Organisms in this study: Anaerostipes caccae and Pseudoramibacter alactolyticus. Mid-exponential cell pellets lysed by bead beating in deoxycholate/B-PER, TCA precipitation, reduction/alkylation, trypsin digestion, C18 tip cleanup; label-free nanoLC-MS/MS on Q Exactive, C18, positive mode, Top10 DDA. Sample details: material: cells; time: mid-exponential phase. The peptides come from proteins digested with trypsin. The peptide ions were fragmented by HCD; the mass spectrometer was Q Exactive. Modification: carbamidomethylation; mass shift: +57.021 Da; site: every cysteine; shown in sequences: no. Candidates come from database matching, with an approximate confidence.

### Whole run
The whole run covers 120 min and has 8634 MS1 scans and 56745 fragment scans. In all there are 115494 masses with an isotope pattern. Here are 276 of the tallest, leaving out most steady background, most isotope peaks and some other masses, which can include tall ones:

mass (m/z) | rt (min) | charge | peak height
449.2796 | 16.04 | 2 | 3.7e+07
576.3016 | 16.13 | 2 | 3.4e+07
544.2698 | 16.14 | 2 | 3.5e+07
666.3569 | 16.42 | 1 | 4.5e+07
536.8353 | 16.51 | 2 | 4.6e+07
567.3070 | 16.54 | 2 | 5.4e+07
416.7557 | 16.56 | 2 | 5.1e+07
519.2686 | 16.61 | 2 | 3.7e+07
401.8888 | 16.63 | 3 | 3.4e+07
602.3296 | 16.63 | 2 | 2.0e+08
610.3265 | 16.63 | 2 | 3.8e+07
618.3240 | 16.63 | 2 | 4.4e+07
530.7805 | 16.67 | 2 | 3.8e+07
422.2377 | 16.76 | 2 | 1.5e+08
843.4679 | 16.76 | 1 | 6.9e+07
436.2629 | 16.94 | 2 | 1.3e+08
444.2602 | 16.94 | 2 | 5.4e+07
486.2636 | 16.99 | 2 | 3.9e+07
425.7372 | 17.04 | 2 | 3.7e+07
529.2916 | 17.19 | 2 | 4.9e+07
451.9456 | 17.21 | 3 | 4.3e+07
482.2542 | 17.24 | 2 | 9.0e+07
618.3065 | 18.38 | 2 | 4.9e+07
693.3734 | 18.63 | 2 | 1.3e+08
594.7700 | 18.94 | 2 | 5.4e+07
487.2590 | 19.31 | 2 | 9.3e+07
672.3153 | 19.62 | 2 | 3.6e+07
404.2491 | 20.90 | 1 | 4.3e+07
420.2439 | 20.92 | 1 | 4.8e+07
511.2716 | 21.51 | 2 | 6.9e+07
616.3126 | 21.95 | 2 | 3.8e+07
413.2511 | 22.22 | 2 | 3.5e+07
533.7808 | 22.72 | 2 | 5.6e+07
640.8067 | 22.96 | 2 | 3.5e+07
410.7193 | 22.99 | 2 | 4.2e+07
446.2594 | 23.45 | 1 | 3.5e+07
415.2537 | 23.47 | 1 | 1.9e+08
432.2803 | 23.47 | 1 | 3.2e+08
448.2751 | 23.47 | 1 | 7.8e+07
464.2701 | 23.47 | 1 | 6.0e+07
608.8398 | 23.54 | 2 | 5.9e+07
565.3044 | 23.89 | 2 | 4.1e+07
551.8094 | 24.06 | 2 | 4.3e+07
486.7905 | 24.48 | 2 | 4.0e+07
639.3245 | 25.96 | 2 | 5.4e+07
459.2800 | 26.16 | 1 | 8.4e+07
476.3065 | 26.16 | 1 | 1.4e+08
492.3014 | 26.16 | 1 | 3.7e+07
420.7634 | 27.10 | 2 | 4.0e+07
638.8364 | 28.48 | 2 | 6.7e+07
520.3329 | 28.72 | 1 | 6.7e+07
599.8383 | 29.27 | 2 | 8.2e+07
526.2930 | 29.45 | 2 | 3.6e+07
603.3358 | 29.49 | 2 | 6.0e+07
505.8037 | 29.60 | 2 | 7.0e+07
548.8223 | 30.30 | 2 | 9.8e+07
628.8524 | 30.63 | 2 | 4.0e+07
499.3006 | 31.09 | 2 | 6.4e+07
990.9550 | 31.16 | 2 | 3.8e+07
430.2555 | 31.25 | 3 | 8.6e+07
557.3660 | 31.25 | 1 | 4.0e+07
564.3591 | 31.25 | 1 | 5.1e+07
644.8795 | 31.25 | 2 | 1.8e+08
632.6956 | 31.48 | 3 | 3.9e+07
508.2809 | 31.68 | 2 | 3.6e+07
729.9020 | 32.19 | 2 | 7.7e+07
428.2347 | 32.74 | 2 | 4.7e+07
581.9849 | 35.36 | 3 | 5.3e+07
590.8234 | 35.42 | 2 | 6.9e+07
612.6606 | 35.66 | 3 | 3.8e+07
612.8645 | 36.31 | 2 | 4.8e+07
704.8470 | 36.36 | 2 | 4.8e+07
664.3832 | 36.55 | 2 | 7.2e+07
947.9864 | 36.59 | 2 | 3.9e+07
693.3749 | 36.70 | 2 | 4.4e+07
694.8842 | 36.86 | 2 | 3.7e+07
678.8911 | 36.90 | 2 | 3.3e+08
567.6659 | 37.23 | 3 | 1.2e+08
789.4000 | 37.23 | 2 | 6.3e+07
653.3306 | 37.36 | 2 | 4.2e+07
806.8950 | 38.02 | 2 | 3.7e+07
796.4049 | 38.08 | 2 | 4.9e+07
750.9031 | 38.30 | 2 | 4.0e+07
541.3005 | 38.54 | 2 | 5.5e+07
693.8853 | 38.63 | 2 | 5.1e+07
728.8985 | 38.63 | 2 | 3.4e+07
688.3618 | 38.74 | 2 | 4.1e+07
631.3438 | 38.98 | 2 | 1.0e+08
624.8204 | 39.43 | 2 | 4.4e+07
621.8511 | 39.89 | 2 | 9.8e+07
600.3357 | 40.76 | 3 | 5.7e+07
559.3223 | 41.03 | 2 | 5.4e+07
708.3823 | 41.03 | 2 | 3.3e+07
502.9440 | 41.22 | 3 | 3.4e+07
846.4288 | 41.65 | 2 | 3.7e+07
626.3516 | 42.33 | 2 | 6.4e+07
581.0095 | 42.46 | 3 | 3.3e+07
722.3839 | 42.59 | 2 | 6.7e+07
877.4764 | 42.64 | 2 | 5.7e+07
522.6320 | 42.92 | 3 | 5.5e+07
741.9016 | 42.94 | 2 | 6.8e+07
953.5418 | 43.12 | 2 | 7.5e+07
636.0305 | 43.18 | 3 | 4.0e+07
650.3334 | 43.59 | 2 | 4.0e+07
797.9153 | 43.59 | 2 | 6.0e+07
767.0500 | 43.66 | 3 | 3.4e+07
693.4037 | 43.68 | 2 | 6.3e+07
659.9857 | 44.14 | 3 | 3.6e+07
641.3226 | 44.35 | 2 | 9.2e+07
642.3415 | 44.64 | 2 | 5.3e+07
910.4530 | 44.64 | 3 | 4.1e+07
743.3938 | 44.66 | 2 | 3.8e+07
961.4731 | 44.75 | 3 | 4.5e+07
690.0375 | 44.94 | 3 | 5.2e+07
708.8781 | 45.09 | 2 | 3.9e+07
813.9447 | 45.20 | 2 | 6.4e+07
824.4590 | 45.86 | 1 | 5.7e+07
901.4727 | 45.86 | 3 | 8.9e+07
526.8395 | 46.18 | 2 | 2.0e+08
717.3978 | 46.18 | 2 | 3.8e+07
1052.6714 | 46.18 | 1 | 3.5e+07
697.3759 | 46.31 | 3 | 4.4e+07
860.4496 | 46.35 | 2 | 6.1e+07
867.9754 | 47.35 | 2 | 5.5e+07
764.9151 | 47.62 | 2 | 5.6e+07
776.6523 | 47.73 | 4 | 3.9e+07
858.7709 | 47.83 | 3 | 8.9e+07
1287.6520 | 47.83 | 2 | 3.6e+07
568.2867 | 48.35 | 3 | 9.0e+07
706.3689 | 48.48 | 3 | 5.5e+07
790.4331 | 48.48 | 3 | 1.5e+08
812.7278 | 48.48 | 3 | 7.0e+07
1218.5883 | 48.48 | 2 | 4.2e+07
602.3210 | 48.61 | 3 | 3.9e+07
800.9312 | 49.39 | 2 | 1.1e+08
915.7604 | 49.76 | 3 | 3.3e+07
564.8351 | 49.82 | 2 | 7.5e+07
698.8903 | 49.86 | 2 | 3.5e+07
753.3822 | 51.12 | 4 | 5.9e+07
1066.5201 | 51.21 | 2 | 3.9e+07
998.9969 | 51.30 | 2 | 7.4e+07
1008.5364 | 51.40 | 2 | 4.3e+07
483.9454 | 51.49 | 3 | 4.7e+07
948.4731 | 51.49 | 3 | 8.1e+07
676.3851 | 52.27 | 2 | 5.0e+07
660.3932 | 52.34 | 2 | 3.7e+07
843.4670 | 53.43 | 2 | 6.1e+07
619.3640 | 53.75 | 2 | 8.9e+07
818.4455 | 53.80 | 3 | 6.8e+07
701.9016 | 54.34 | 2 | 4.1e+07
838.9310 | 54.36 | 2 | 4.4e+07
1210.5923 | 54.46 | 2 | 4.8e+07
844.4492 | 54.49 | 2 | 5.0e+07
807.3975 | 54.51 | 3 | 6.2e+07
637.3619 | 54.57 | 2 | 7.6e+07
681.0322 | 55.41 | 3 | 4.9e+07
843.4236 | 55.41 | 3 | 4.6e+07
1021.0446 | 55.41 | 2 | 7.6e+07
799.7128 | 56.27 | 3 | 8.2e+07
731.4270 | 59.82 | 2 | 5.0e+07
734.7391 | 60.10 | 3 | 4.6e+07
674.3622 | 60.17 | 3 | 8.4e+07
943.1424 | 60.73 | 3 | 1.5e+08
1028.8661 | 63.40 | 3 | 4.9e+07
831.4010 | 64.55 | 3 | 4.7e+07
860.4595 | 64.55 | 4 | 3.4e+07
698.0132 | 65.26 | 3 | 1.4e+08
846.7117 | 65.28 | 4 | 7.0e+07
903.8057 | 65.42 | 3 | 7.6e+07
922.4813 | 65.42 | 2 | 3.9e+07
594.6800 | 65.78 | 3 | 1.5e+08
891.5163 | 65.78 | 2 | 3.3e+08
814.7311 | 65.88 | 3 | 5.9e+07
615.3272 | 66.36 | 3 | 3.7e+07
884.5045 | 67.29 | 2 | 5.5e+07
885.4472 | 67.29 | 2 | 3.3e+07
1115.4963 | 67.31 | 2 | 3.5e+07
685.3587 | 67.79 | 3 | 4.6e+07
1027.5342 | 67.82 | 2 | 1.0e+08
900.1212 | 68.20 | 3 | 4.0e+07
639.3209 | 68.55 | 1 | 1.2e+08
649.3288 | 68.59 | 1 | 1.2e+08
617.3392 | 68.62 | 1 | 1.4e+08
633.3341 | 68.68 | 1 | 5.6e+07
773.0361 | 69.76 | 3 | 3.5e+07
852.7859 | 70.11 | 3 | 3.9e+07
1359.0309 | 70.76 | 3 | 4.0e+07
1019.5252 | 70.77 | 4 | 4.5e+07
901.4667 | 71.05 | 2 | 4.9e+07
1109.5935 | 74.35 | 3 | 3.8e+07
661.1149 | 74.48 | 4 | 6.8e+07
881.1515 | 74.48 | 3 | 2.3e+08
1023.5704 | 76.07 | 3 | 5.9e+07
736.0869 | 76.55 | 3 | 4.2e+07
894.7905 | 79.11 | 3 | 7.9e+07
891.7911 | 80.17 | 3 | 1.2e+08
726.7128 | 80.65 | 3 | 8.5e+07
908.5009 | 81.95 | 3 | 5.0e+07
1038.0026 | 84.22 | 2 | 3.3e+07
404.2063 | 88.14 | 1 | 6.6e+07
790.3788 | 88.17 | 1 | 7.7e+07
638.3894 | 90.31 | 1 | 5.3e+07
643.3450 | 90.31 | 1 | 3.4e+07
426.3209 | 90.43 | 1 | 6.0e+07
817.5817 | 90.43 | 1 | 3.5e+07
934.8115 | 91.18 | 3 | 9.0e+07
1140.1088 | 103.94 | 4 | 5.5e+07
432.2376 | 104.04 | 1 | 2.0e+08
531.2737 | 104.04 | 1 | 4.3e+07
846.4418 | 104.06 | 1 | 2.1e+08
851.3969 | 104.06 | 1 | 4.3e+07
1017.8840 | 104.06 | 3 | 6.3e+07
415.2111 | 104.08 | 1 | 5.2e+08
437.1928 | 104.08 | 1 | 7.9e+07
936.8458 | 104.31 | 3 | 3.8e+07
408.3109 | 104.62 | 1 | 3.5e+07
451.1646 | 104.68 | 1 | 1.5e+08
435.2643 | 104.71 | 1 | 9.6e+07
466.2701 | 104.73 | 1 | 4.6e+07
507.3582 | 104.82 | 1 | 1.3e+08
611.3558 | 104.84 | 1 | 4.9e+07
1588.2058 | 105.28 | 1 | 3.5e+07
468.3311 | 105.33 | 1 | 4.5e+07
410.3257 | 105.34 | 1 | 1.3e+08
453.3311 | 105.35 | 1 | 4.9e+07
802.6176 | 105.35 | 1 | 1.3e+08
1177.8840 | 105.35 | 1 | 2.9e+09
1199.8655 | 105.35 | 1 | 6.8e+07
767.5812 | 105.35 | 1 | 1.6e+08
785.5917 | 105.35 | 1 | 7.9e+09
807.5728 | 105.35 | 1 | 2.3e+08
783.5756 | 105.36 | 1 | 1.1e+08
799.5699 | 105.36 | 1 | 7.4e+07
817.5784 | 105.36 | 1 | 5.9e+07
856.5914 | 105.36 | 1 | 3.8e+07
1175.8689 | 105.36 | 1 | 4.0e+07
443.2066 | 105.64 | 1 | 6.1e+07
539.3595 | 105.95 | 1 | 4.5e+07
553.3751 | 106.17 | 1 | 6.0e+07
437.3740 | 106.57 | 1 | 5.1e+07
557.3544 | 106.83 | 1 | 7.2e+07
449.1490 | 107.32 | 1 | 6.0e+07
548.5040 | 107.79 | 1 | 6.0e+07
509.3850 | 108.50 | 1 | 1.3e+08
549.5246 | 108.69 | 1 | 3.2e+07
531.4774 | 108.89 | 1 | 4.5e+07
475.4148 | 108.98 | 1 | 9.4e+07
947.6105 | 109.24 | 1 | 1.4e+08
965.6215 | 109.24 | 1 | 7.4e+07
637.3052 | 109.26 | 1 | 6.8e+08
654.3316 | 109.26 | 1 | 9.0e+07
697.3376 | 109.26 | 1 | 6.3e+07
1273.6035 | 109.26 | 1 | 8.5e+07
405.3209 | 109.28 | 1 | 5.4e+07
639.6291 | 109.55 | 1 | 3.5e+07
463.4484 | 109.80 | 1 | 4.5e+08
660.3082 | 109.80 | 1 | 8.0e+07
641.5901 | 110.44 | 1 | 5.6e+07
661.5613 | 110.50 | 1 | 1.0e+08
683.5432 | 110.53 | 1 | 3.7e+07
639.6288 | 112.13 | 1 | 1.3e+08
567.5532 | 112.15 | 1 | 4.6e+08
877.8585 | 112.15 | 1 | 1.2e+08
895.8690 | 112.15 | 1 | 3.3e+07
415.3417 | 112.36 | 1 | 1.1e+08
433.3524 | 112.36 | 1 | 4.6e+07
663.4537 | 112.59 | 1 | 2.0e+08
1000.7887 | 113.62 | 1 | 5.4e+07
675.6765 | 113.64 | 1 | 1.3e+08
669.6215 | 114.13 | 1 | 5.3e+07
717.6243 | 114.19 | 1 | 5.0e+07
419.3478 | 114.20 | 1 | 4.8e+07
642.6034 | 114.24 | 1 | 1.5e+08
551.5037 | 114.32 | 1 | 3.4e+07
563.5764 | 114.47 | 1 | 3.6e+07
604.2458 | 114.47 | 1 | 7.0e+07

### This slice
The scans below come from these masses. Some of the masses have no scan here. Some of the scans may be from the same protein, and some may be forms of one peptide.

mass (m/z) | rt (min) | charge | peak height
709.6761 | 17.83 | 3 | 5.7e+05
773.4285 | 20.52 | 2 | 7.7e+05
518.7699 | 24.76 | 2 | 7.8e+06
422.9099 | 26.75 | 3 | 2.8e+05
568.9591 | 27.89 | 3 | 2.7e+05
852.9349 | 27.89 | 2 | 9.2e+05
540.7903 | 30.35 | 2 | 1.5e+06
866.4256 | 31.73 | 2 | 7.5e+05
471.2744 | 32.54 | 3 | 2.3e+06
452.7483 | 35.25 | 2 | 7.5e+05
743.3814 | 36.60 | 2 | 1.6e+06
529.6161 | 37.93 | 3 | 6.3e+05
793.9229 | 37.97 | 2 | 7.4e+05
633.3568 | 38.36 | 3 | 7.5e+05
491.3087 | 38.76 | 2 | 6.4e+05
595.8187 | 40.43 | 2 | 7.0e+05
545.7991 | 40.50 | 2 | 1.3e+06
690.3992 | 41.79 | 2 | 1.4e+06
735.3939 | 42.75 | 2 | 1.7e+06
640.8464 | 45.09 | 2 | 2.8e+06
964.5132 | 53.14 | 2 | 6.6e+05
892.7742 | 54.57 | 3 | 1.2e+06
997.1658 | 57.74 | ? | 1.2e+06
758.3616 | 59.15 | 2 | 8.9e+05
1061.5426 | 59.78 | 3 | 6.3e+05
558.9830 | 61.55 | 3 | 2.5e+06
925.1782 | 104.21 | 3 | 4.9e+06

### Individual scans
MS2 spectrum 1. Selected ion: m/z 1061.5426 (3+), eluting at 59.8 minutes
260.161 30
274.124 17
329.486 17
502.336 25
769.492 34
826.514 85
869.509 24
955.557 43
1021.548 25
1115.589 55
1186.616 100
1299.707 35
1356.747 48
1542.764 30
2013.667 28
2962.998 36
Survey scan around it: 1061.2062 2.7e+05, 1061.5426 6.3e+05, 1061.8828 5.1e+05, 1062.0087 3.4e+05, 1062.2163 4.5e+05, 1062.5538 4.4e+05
Proposed sequence: TIDPN[+0.9840]NLEETKAALEWGIACEGPAVIITR
Posterior probability: 30%
Next best: TIDPNNLEETKAALEWGIACEGPAVIITR via the M+1 peak, probability 30%; TIDPNN[+0.9840]LEETKAALEWGIACEGPAVIITR, probability 30%
Fragment matches under the best match: 1186.616 [y11], 826.514 [y8], 1115.589 [y10], 955.557 [y9], 1299.707 [y12], 769.492 [y7], 502.336 [y4]

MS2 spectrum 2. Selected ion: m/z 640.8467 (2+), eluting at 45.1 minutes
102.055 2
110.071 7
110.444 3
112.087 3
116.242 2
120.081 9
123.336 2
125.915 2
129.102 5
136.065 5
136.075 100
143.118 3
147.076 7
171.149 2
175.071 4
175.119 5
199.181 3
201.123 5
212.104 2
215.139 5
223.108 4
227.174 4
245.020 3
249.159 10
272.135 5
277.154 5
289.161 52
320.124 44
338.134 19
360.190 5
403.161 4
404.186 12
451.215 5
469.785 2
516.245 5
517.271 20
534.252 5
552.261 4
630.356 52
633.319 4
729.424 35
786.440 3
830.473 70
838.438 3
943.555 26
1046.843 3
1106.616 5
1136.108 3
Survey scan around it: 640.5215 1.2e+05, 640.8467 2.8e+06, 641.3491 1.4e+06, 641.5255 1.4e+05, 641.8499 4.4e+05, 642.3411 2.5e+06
Proposed sequence: SSYLTVILDNR
Posterior probability: 99%
Fragment matches: 136.075 [imm(Y)], 830.473 [y7], 289.161 [y2], 630.356 [y5], 320.124 [b3-H2O], 729.424 [y6], 943.555 [y8], 517.271 [y4], 338.134 [b3], 404.186 [y3], 249.159 [internal YL-CO], 147.076 [a2], 1106.616 [y9], 272.135 [y2-NH3], 201.123 [internal TV], 451.215 [b4], 175.119 [y1], 534.252 [b5-H2O], 277.154 [internal YL], 215.139 [internal LT], 227.174 [internal IL], 175.071 [b2], 633.319 [b6-H2O], 552.261 [b5], 199.181 [internal IL-CO], 112.087 [imm(R-NH3)]

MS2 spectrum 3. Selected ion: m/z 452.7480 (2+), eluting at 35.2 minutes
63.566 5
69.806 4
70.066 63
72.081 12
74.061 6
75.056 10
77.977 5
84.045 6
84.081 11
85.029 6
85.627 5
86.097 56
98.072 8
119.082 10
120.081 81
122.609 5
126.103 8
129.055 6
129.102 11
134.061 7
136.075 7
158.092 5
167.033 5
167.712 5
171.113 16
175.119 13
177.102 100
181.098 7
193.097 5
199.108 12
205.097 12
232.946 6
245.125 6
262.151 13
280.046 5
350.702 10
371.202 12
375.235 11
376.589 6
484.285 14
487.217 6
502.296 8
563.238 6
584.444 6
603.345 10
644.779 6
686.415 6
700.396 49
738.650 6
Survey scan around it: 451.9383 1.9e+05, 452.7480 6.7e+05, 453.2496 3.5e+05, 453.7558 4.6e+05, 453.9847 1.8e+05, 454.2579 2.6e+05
Proposed sequence: FGPDIISR
Posterior probability: 98%
Fragment matches: 177.102 [a2], 120.081 [imm(F)], 70.066 [imm(P)], 86.097 [imm(L/I)], 700.396 [y6], 262.151 [y2], 175.119 [y1], 205.097 [b2], 375.235 [y3], 603.345 [y5], 350.702 [y6++], 245.125 [y2-NH3], 158.092 [y1-NH3]

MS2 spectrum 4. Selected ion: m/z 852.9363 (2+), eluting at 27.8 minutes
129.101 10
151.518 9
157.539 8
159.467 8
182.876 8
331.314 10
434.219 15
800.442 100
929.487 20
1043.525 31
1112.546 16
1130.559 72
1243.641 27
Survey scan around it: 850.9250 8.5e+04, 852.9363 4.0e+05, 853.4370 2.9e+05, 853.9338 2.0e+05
Proposed sequence: VSSSTLSNEPVAVVCR
Posterior probability: 90%
Fragment matches: 800.442 [y7], 1130.559 [y10], 1043.525 [y9], 1243.641 [y11], 929.487 [y8], 1112.546 [y10-H2O], 434.219 [y3]

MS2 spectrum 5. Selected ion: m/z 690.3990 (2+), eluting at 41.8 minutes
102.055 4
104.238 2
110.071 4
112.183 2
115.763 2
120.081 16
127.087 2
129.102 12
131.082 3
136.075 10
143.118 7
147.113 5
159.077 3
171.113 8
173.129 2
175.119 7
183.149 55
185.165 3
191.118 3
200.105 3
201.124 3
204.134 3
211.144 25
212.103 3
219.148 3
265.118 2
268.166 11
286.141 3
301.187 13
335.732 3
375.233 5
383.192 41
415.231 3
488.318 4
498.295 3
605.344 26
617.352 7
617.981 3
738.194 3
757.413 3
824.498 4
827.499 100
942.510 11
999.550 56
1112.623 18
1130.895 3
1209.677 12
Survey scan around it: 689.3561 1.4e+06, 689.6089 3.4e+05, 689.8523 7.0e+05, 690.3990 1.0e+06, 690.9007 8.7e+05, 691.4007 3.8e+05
Proposed sequence: VAPLGDPIEITVR
Posterior probability: 99%
Fragment matches: 827.499 [y7], 999.550 [y9], 183.149 [internal PL-CO], 383.192 [internal PLGD], 605.344 [y11++], 211.144 [internal PL], 1112.623 [y10], 1209.677 [y11], 268.166 [b3], 942.510 [y8], 171.113 [b2], 143.118 [a2], 175.119 [y1], 617.352 [y5], 375.233 [y3], 488.318 [y4], 102.055 [imm(E)], 201.124 [internal TV], 286.141 [internal LGD], 173.129 [internal TV-CO]

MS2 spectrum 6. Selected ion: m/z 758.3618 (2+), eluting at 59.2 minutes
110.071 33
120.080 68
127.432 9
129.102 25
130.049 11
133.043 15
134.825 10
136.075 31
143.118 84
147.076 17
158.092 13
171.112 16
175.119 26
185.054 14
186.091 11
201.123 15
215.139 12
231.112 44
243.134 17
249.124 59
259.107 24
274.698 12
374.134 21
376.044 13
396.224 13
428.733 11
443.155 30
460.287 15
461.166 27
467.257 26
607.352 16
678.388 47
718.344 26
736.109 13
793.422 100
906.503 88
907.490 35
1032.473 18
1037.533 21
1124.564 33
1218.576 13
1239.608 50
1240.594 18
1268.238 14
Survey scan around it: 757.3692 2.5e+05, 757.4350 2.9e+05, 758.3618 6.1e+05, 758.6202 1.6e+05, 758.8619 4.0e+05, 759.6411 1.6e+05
Proposed sequence: EFDSMIDAFTALR
Posterior probability: 99%
Fragment matches: 793.422 [y7], 906.503 [y8], 120.080 [imm(F)], 249.124 [a2], 1239.608 [y11], 678.388 [y6], 1124.564 [y10], 461.166 [b4-H2O], 175.119 [y1], 259.107 [b2-H2O], 1037.533 [y9], 374.134 [b3-H2O], 607.352 [y5], 460.287 [y4], 158.092 [y1-NH3]

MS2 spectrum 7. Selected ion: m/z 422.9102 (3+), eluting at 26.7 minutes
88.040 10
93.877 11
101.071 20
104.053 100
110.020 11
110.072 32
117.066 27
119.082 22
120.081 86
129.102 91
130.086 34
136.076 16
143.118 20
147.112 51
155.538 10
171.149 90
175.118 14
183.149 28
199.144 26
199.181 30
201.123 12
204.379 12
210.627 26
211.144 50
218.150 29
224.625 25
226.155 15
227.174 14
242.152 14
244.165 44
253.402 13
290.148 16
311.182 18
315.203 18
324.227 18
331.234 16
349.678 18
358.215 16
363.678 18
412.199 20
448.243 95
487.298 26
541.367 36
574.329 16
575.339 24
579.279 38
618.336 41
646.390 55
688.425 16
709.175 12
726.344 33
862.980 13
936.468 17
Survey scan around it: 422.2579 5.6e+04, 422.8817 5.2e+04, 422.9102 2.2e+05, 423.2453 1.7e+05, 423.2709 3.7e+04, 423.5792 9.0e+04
Proposed sequence: RPGHMFPLIAK
Posterior probability: 99%
Fragment matches: 104.053 [imm(M)], 448.243 [b4], 129.102 [y1-H2O], 120.081 [imm(F)], 147.112 [y1], 211.144 [internal PL], 579.279 [b5], 541.367 [y5], 130.086 [y1-NH3], 726.344 [b6], 110.072 [imm(H)], 199.181 [internal LI-CO], 218.150 [y2], 183.149 [internal PL-CO], 224.625 [b4++], 412.199 [b7++], 311.182 [b3], 324.227 [internal PLI], 363.678 [b6++], 331.234 [y3], 358.215 [internal FPL], 290.148 [b5++], 227.174 [internal LI], 201.123 [y2-NH3]

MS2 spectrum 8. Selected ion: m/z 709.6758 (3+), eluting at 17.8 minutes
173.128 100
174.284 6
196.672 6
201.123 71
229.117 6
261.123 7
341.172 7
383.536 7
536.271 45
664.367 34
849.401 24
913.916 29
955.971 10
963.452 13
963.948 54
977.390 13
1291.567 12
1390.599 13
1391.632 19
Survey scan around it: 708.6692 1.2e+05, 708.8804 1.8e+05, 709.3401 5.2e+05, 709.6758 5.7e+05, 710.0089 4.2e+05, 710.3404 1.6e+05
Proposed sequence: SIVECSDRTEVADKPYEK via the M+1 peak
Posterior probability: 90%
Fragment matches: 173.128 [a2], 201.123 [b2], 963.948 [y16++ isotope], 536.271 [y4], 664.367 [y5], 913.916 [y15++], 849.401 [y14++], 963.452 [y16++], 261.123 [internal PY], 229.117 [internal VE]

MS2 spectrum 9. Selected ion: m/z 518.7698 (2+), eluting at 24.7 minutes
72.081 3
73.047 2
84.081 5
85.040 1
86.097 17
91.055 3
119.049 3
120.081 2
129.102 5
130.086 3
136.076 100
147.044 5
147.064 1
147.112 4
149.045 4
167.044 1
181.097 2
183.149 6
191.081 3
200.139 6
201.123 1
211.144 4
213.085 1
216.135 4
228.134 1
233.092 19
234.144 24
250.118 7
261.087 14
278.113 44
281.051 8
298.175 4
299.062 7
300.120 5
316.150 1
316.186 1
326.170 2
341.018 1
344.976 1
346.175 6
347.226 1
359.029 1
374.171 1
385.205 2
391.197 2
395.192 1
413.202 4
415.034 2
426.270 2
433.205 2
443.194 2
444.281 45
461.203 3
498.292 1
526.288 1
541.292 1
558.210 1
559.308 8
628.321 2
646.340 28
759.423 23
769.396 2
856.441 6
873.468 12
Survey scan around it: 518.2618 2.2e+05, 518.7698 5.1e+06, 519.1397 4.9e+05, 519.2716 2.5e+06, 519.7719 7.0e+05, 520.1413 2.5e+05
Proposed sequence: YNIAEK[+42.0106]EK
Posterior probability: 75%
Next best: something else, probability 25%
Fragment matches: 136.076 [imm(Y)], 278.113 [b2], 646.340 [y5], 759.423 [y6], 86.097 [imm(L/I)], 261.087 [b2-NH3], 873.468 [y7], 250.118 [a2], 856.441 [y7-NH3], 200.139 [internal NI-CO], 84.081 [imm(K-NH3)], 129.102 [y1-H2O], 147.112 [y1], 130.086 [y1-NH3], 391.197 [b3], 228.134 [internal NI], 374.171 [b3-NH3]

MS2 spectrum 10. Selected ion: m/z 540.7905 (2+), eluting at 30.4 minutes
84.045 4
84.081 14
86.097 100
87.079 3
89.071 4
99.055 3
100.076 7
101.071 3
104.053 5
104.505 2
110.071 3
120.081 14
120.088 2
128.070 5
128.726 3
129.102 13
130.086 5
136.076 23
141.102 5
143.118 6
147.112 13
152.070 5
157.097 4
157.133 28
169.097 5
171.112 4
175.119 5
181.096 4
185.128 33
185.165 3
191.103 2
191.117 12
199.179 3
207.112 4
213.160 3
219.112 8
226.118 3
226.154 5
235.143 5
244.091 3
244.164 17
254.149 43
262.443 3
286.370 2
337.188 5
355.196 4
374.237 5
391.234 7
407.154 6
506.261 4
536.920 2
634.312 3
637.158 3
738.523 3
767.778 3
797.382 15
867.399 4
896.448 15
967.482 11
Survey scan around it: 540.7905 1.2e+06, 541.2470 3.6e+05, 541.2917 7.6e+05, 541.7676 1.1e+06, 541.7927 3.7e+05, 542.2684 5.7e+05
Proposed sequence: IAVYQDFPK
Posterior probability: 99%
Fragment matches: 86.097 [imm(L/I)], 185.128 [b2], 157.133 [a2], 136.076 [imm(Y)], 244.164 [y2], 896.448 [y7], 797.382 [y6], 84.081 [imm(K-NH3)], 120.081 [imm(F)], 147.112 [y1], 129.102 [y1-H2O], 967.482 [y8], 391.234 [y3], 407.154 [internal YQD], 143.118 [internal AV-CO], 130.086 [y1-NH3], 226.154 [y2-H2O], 171.112 [internal AV], 506.261 [y4], 84.045 [imm(Q-NH3)], 634.312 [y5], 101.071 [imm(Q)], 244.091 [internal QD]

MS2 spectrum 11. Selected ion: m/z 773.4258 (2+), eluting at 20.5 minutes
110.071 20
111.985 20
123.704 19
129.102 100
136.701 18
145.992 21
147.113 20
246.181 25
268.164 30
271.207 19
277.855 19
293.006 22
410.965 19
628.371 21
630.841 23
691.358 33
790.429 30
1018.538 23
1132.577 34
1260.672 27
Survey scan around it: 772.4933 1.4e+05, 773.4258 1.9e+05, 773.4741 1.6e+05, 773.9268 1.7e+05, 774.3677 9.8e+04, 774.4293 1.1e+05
Proposed sequence: ATLKDVQVGDTATVK
Posterior probability: 95%
Fragment matches: 129.102 [y1-H2O], 1132.577 [y11], 691.358 [y7], 790.429 [y8], 268.164 [b3-H2O], 1260.672 [y12], 246.181 [y2], 630.841 [y12++], 628.371 [b6], 147.113 [y1]

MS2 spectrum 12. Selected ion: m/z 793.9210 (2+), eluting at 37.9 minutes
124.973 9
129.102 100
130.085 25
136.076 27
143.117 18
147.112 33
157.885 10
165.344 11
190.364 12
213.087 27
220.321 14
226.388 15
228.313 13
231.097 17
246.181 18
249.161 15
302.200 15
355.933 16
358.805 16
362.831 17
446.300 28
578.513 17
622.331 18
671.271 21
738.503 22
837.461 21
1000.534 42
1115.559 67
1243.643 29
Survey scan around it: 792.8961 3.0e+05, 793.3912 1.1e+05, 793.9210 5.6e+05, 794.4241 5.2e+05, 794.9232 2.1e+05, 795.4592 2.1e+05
Proposed sequence: ETLKDYYVESLVK
Posterior probability: 99%
Fragment matches: 129.102 [y1-H2O], 1115.559 [y9], 1000.534 [y8], 147.112 [y1], 1243.643 [y10], 446.300 [y4], 136.076 [imm(Y)], 213.087 [b2-H2O], 130.085 [y1-NH3], 622.331 [y10++], 246.181 [y2], 231.097 [b2]

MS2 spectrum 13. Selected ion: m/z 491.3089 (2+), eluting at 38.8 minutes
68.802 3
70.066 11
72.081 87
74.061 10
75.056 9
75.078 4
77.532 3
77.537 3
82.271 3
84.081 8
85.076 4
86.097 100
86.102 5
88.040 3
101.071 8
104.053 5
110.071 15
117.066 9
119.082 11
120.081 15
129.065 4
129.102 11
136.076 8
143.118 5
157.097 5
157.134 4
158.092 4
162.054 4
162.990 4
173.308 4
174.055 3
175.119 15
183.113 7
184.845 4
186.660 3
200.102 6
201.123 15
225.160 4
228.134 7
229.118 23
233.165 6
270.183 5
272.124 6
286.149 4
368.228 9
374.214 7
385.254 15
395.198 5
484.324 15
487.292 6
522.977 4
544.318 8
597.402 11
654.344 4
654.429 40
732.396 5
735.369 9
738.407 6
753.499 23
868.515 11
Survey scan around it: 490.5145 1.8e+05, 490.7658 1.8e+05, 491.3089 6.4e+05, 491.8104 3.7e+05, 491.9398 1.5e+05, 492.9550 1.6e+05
Proposed sequence: LDVGLVPIR
Posterior probability: 99%
Fragment matches: 86.097 [imm(L/I)], 72.081 [imm(V)], 654.429 [y6], 229.118 [b2], 753.499 [y7], 484.324 [y4], 175.119 [y1], 385.254 [y3], 201.123 [a2], 129.102 [internal VG-CO], 70.066 [imm(P)], 868.515 [y8], 597.402 [y5], 368.228 [y3-NH3], 272.124 [internal DVG], 270.183 [internal VGL], 157.097 [internal VG], 158.092 [y1-NH3], 88.040 [imm(D)]

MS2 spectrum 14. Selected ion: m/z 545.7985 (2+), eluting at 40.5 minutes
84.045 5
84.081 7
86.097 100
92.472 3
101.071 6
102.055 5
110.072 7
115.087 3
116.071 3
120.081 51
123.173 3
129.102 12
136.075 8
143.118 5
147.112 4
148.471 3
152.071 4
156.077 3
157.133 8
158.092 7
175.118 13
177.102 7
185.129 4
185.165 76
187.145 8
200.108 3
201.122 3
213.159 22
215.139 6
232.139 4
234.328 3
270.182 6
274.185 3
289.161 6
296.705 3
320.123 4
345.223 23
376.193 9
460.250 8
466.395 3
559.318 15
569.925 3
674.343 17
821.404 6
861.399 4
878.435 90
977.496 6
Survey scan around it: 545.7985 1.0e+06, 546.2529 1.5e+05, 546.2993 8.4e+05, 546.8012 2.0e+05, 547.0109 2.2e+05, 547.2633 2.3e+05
Proposed sequence: LVGFDVDLGR
Posterior probability: 99%
Fragment matches: 86.097 [imm(L/I)], 878.435 [y8], 185.165 [a2], 120.081 [imm(F)], 345.223 [y3], 213.159 [b2], 674.343 [y6], 559.318 [y5], 175.118 [y1], 460.250 [y4], 158.092 [y1-NH3], 270.182 [b3], 977.496 [y9], 320.123 [internal GFD], 232.139 [y2]

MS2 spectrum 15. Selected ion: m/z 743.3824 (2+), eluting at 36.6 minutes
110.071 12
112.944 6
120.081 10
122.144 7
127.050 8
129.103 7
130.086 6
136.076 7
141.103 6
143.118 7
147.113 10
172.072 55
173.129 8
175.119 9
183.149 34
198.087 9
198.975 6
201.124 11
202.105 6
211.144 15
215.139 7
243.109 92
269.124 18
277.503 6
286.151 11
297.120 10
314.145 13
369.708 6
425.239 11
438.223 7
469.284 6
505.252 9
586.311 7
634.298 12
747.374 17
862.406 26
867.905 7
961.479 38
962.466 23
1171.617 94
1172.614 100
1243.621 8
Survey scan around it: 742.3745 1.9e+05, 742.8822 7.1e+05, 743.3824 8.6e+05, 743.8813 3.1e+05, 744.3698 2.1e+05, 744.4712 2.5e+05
Proposed sequence: GNAAPIVDIEAVCR via the M+1 peak
Posterior probability: 99%
Fragment matches: 1172.614 [y10 isotope], 1171.617 [y10], 243.109 [b3], 172.072 [b2], 961.479 [y8], 183.149 [internal PI-CO], 862.406 [y7], 747.374 [y6], 211.144 [internal PI], 314.145 [b4], 634.298 [y5], 425.239 [internal PIVD], 286.151 [a4], 297.120 [b4-NH3], 505.252 [y4], 175.119 [y1], 586.311 [y10++]

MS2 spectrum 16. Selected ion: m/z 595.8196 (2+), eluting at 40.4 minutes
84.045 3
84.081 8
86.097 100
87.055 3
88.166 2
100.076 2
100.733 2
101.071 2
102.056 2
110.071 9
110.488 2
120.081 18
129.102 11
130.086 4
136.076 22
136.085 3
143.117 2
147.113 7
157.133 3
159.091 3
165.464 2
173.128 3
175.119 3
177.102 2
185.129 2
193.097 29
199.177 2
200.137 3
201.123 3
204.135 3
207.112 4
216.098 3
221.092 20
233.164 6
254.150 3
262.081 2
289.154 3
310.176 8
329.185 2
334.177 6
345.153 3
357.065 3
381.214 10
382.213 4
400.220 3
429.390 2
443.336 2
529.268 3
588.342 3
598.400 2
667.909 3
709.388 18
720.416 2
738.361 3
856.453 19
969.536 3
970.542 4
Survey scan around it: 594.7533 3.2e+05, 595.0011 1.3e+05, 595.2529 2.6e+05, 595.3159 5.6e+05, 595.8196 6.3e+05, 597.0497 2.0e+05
Proposed sequence: GYIFGSALAYK via the M+1 peak
Posterior probability: 99%
Fragment matches: 86.097 [imm(L/I)], 193.097 [a2], 136.076 [imm(Y)], 221.092 [b2], 856.453 [y8], 709.388 [y7], 120.081 [imm(F)], 129.102 [y1-H2O], 381.214 [y3], 310.176 [y2], 84.081 [imm(K-NH3)], 147.113 [y1], 334.177 [b3], 970.542 [y9 isotope], 130.086 [y1-NH3], 157.133 [internal AL-CO], 969.536 [y9], 216.098 [internal GSA], 185.129 [internal AL]

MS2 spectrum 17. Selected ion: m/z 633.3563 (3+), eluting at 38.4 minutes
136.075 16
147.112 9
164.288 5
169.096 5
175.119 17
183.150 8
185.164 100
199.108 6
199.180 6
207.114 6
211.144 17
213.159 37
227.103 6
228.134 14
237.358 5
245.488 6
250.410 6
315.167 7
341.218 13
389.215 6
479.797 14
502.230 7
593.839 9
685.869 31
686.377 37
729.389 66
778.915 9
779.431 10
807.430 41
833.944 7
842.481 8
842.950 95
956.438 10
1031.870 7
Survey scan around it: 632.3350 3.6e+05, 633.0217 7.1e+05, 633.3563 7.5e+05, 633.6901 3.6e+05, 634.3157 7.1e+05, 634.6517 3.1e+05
Proposed sequence: LVAGVSPEADVLTAAATRR via the M+1 peak
Posterior probability: 90%
Fragment matches: 185.164 [a2], 842.950 [y17++], 729.389 [y14++], 807.430 [y16++], 213.159 [b2], 686.377 [y13++ isotope], 685.869 [y13++], 175.119 [y1], 228.134 [internal VAG], 479.797 [y9++], 341.218 [b4], 778.915 [y15++], 842.481 [y8-NH3], 315.167 [internal AGVS], 833.944 [y17-H2O++], 199.108 [internal PE-CO], 227.103 [internal PE]

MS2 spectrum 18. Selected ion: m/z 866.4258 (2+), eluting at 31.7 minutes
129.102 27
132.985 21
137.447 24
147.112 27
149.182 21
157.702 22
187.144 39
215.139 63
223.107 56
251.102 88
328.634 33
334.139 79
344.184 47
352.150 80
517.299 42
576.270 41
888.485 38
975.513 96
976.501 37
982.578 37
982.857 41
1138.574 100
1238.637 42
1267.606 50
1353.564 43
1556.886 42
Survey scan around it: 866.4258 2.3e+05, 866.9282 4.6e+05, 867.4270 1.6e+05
Proposed sequence: SYTLEYGSNTVEIQK
Posterior probability: 99%
Fragment matches: 1138.574 [y10], 975.513 [y9], 251.102 [b2], 352.150 [b3], 334.139 [b3-H2O], 215.139 [internal TL], 223.107 [a2], 1267.606 [y11], 344.184 [internal TLE], 517.299 [y4], 576.270 [b5-H2O], 187.144 [internal TL-CO], 129.102 [y1-H2O], 147.112 [y1]

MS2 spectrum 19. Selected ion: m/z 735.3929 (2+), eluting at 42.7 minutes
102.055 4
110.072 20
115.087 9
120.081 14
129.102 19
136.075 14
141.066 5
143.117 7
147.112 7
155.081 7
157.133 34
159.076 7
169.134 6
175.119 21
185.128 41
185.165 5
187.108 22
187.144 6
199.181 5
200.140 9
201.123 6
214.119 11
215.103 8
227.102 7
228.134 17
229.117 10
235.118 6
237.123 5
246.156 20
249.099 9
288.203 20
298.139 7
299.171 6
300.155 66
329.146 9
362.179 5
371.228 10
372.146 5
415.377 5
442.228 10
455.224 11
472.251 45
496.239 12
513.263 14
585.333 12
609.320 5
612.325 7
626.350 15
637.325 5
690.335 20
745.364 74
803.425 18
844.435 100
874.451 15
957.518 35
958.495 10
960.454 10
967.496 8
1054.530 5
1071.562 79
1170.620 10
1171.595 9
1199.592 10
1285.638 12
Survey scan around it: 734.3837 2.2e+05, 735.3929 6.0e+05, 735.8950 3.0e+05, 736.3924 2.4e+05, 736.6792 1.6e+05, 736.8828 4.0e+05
Proposed sequence: ALDVNIVCIPEAR
Posterior probability: 99%
Fragment matches: 844.435 [y7], 1071.562 [y9], 745.364 [y6], 300.155 [b3], 472.251 [y4], 185.128 [b2], 957.518 [y8], 157.133 [a2], 187.108 [internal DV-CO], 175.119 [y1], 246.156 [y2], 228.134 [internal NI], 626.350 [b6], 513.263 [b5], 496.239 [b5-NH3], 585.333 [y5], 214.119 [internal VN], 455.224 [y4-NH3], 1170.620 [y10], 442.228 [internal LDVN], 229.117 [internal LD], 329.146 [internal DVN], 200.140 [internal NI-CO], 215.103 [internal DV], 227.102 [internal PE], 298.139 [internal PEA], 201.123 [internal LD-CO], 1054.530 [y9-NH3], 609.320 [b6-NH3], 102.055 [imm(E)]

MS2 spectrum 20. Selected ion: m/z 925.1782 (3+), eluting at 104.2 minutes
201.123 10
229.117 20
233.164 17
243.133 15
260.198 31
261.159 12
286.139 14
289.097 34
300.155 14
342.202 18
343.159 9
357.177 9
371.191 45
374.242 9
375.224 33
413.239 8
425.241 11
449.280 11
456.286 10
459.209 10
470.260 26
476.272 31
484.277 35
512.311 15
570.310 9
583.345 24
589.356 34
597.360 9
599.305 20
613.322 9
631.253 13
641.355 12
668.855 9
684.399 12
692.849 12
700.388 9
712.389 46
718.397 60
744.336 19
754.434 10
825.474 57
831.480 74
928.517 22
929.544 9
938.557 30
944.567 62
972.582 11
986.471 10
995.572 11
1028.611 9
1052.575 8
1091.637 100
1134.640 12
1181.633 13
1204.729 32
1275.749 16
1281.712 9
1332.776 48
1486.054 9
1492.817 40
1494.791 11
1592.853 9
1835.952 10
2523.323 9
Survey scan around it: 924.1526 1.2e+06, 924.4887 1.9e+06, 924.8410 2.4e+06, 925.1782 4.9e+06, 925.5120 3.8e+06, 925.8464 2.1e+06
Proposed sequence: AAIDLVELLGGEVCGALFLIELTDLK via the M+1 peak
Posterior probability: 99%
Fragment matches: 1091.637 [y9], 831.480 [y7], 944.567 [y8], 718.397 [y6], 825.474 [b8], 1332.776 [y12], 712.389 [b7], 371.191 [b4], 1492.817 [y13], 484.277 [b5], 289.097 [internal CGA], 589.356 [y5], 375.224 [y3], 1204.729 [y10], 260.198 [y2], 476.272 [y4], 938.557 [b9], 583.345 [b6], 229.117 [internal ID], 342.202 [internal IDL], 233.164 [internal LF-CO], 1275.749 [y11], 243.133 [internal EL], 300.155 [internal AID], 286.139 [internal GEV], 1181.633 [b12], 261.159 [internal LF], 995.572 [b10], 459.209 [internal ELTD], 201.123 [internal ID-CO], 357.177 [internal LGGE], 343.159 [internal GGEV], 700.388 [y6-H2O], 374.242 [internal LFL], 413.239 [internal AIDL]

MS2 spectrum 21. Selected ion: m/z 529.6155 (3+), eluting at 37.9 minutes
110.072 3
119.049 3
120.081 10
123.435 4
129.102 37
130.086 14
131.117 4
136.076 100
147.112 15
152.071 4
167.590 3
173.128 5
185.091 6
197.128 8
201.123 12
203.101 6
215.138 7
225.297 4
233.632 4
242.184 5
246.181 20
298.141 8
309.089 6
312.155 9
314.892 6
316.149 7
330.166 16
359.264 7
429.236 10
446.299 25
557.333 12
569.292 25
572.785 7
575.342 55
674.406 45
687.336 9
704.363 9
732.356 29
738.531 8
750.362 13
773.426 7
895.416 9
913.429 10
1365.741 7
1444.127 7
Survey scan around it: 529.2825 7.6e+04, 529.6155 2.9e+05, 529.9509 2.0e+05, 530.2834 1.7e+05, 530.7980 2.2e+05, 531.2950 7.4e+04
The same neutral mass as scan 12, in a different charge state and at about the same time. The peaks in common include that scan's y1, y2 and y4.
Proposed sequence: ETLKDYYVESLVK
Posterior probability: 99%
Fragment matches: 136.076 [imm(Y)], 575.342 [y5], 674.406 [y6], 129.102 [y1-H2O], 732.356 [b6-H2O], 446.299 [y4], 569.292 [b5-H2O], 246.181 [y2], 330.166 [internal ESL], 147.112 [y1], 130.086 [y1-NH3], 750.362 [b6], 201.123 [internal SL], 557.333 [y5-H2O], 429.236 [internal VESL], 913.429 [b7], 312.155 [internal ESL-H2O], 895.416 [b7-H2O], 298.141 [internal VES-H2O], 316.149 [internal VES], 215.138 [y4-NH3++], 359.264 [y3], 203.101 [a2], 173.128 [internal SL-CO], 242.184 [internal LK]

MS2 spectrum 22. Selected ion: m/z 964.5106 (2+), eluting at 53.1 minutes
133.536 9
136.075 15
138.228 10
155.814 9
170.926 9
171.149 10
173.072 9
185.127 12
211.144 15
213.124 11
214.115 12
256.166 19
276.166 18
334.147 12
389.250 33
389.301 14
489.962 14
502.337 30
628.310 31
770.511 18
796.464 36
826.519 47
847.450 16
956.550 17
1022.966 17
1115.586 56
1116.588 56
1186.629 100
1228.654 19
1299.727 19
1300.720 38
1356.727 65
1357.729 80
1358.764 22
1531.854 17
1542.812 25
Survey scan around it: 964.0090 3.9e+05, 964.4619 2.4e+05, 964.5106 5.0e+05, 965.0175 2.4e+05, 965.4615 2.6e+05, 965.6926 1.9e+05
Proposed sequence: AALEWGIACEGPAVIITR via the M+1 peak
Posterior probability: 99%
Fragment matches: 1186.629 [y11], 1357.729 [y13 isotope], 1356.727 [y13], 1116.588 [y10 isotope], 1115.586 [y10], 826.519 [y8], 1300.720 [y12 isotope], 389.250 [y3], 628.310 [b6], 502.337 [y4], 1542.812 [y14], 256.166 [b3], 1299.727 [y12], 276.166 [y2]

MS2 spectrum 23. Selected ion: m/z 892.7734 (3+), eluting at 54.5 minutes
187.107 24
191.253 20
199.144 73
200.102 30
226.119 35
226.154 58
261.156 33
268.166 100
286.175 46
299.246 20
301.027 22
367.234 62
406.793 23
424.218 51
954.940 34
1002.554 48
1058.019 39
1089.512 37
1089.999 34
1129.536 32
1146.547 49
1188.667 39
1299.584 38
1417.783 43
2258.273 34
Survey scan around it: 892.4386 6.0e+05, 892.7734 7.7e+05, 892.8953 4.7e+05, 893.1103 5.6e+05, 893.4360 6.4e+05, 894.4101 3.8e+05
Proposed sequence: VVSVIGDSTFFHSGITSLM[+15.9949]DAAYNK via the M+1 peak
Posterior probability: 90%
Fragment matches: 268.166 [b3-H2O], 199.144 [b2], 367.234 [b4-H2O], 424.218 [y3], 286.175 [b3], 1089.512 [y20++], 261.156 [y2], 1129.536 [y10], 187.107 [internal VS]

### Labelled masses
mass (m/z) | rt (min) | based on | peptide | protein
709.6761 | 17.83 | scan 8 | SIVECSDRTEVADKPYEK via the M+1 peak | iorA
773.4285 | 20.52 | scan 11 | ATLKDVQVGDTATVK | FeoA domain protein (E6MGV2)
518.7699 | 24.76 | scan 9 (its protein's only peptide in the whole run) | YNIAEK[+42.0106]EK (uncertain) | Rad50/SbcC-type AAA domain-containing protein (E6MK99), if the peptide is right (rests on one peptide)
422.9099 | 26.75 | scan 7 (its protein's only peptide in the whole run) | RPGHMFPLIAK | ribA (rests on one peptide)
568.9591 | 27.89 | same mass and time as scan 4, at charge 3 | VSSSTLSNEPVAVVCR | ABC transporter, substrate-binding protein, family 3 (E6MJZ6)
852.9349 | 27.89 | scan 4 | VSSSTLSNEPVAVVCR | ABC transporter, substrate-binding protein, family 3 (E6MJZ6)
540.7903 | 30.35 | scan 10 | IAVYQDFPK | apt
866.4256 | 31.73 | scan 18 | SYTLEYGSNTVEIQK | apt
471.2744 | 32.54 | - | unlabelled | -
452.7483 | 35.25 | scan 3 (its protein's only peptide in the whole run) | FGPDIISR | dinB (rests on one peptide)
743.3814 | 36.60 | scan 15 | GNAAPIVDIEAVCR via the M+1 peak | iorA
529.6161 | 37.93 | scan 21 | ETLKDYYVESLVK | apt
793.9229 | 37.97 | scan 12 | ETLKDYYVESLVK | apt
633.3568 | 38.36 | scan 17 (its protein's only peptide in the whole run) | LVAGVSPEADVLTAAATRR via the M+1 peak | pepD (rests on one peptide)
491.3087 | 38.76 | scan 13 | LDVGLVPIR | apt
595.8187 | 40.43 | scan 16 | GYIFGSALAYK via the M+1 peak | apt
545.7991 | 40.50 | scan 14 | LVGFDVDLGR | ABC transporter, substrate-binding protein, family 3 (E6MJZ6)
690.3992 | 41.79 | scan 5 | VAPLGDPIEITVR | FeoA domain protein (E6MGV2)
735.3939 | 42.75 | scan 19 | ALDVNIVCIPEAR | apt
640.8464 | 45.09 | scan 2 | SSYLTVILDNR | iorA
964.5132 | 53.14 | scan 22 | AALEWGIACEGPAVIITR via the M+1 peak | iorA
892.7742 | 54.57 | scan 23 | VVSVIGDSTFFHSGITSLM[+15.9949]DAAYNK via the M+1 peak | iorA
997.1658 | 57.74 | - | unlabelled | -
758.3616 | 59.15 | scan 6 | EFDSMIDAFTALR | ABC transporter, substrate-binding protein, family 3 (E6MJZ6)
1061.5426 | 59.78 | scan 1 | TIDPN[+0.9840]NLEETKAALEWGIACEGPAVIITR (uncertain) | iorA
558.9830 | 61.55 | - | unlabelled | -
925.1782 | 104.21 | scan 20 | AAIDLVELLGGEVCGALFLIELTDLK via the M+1 peak | apt

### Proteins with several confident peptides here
- Scans 1, 2, 8, 15, 22 and 23: 6 peptides of Indolepyruvate oxidoreductase subunit IorA (iorA, E6MF40). These scans cover residues 167-184, 407-442, 461-474 and 483-511 of its 591 residues.
- Scans 4, 6 and 14: 3 peptides of ABC transporter, substrate-binding protein, family 3 (HMP0721_2331, E6MJZ6). These scans cover residues 57-66, 171-183 and 210-225 of its 273 residues.
- Scans 5 and 11: 2 peptides of FeoA domain protein (HMP0721_1235, E6MGV2). These scans cover residues 2-16 and 44-56 of its 73 residues.
- Scans 10, 12, 13, 16, 18, 19, 20 and 21: 7 peptides of Adenine phosphoribosyltransferase (apt, E6MEH9). These scans cover residues 7-15, 46-78, 91-105, 129-154 and 157-169 of its 172 residues.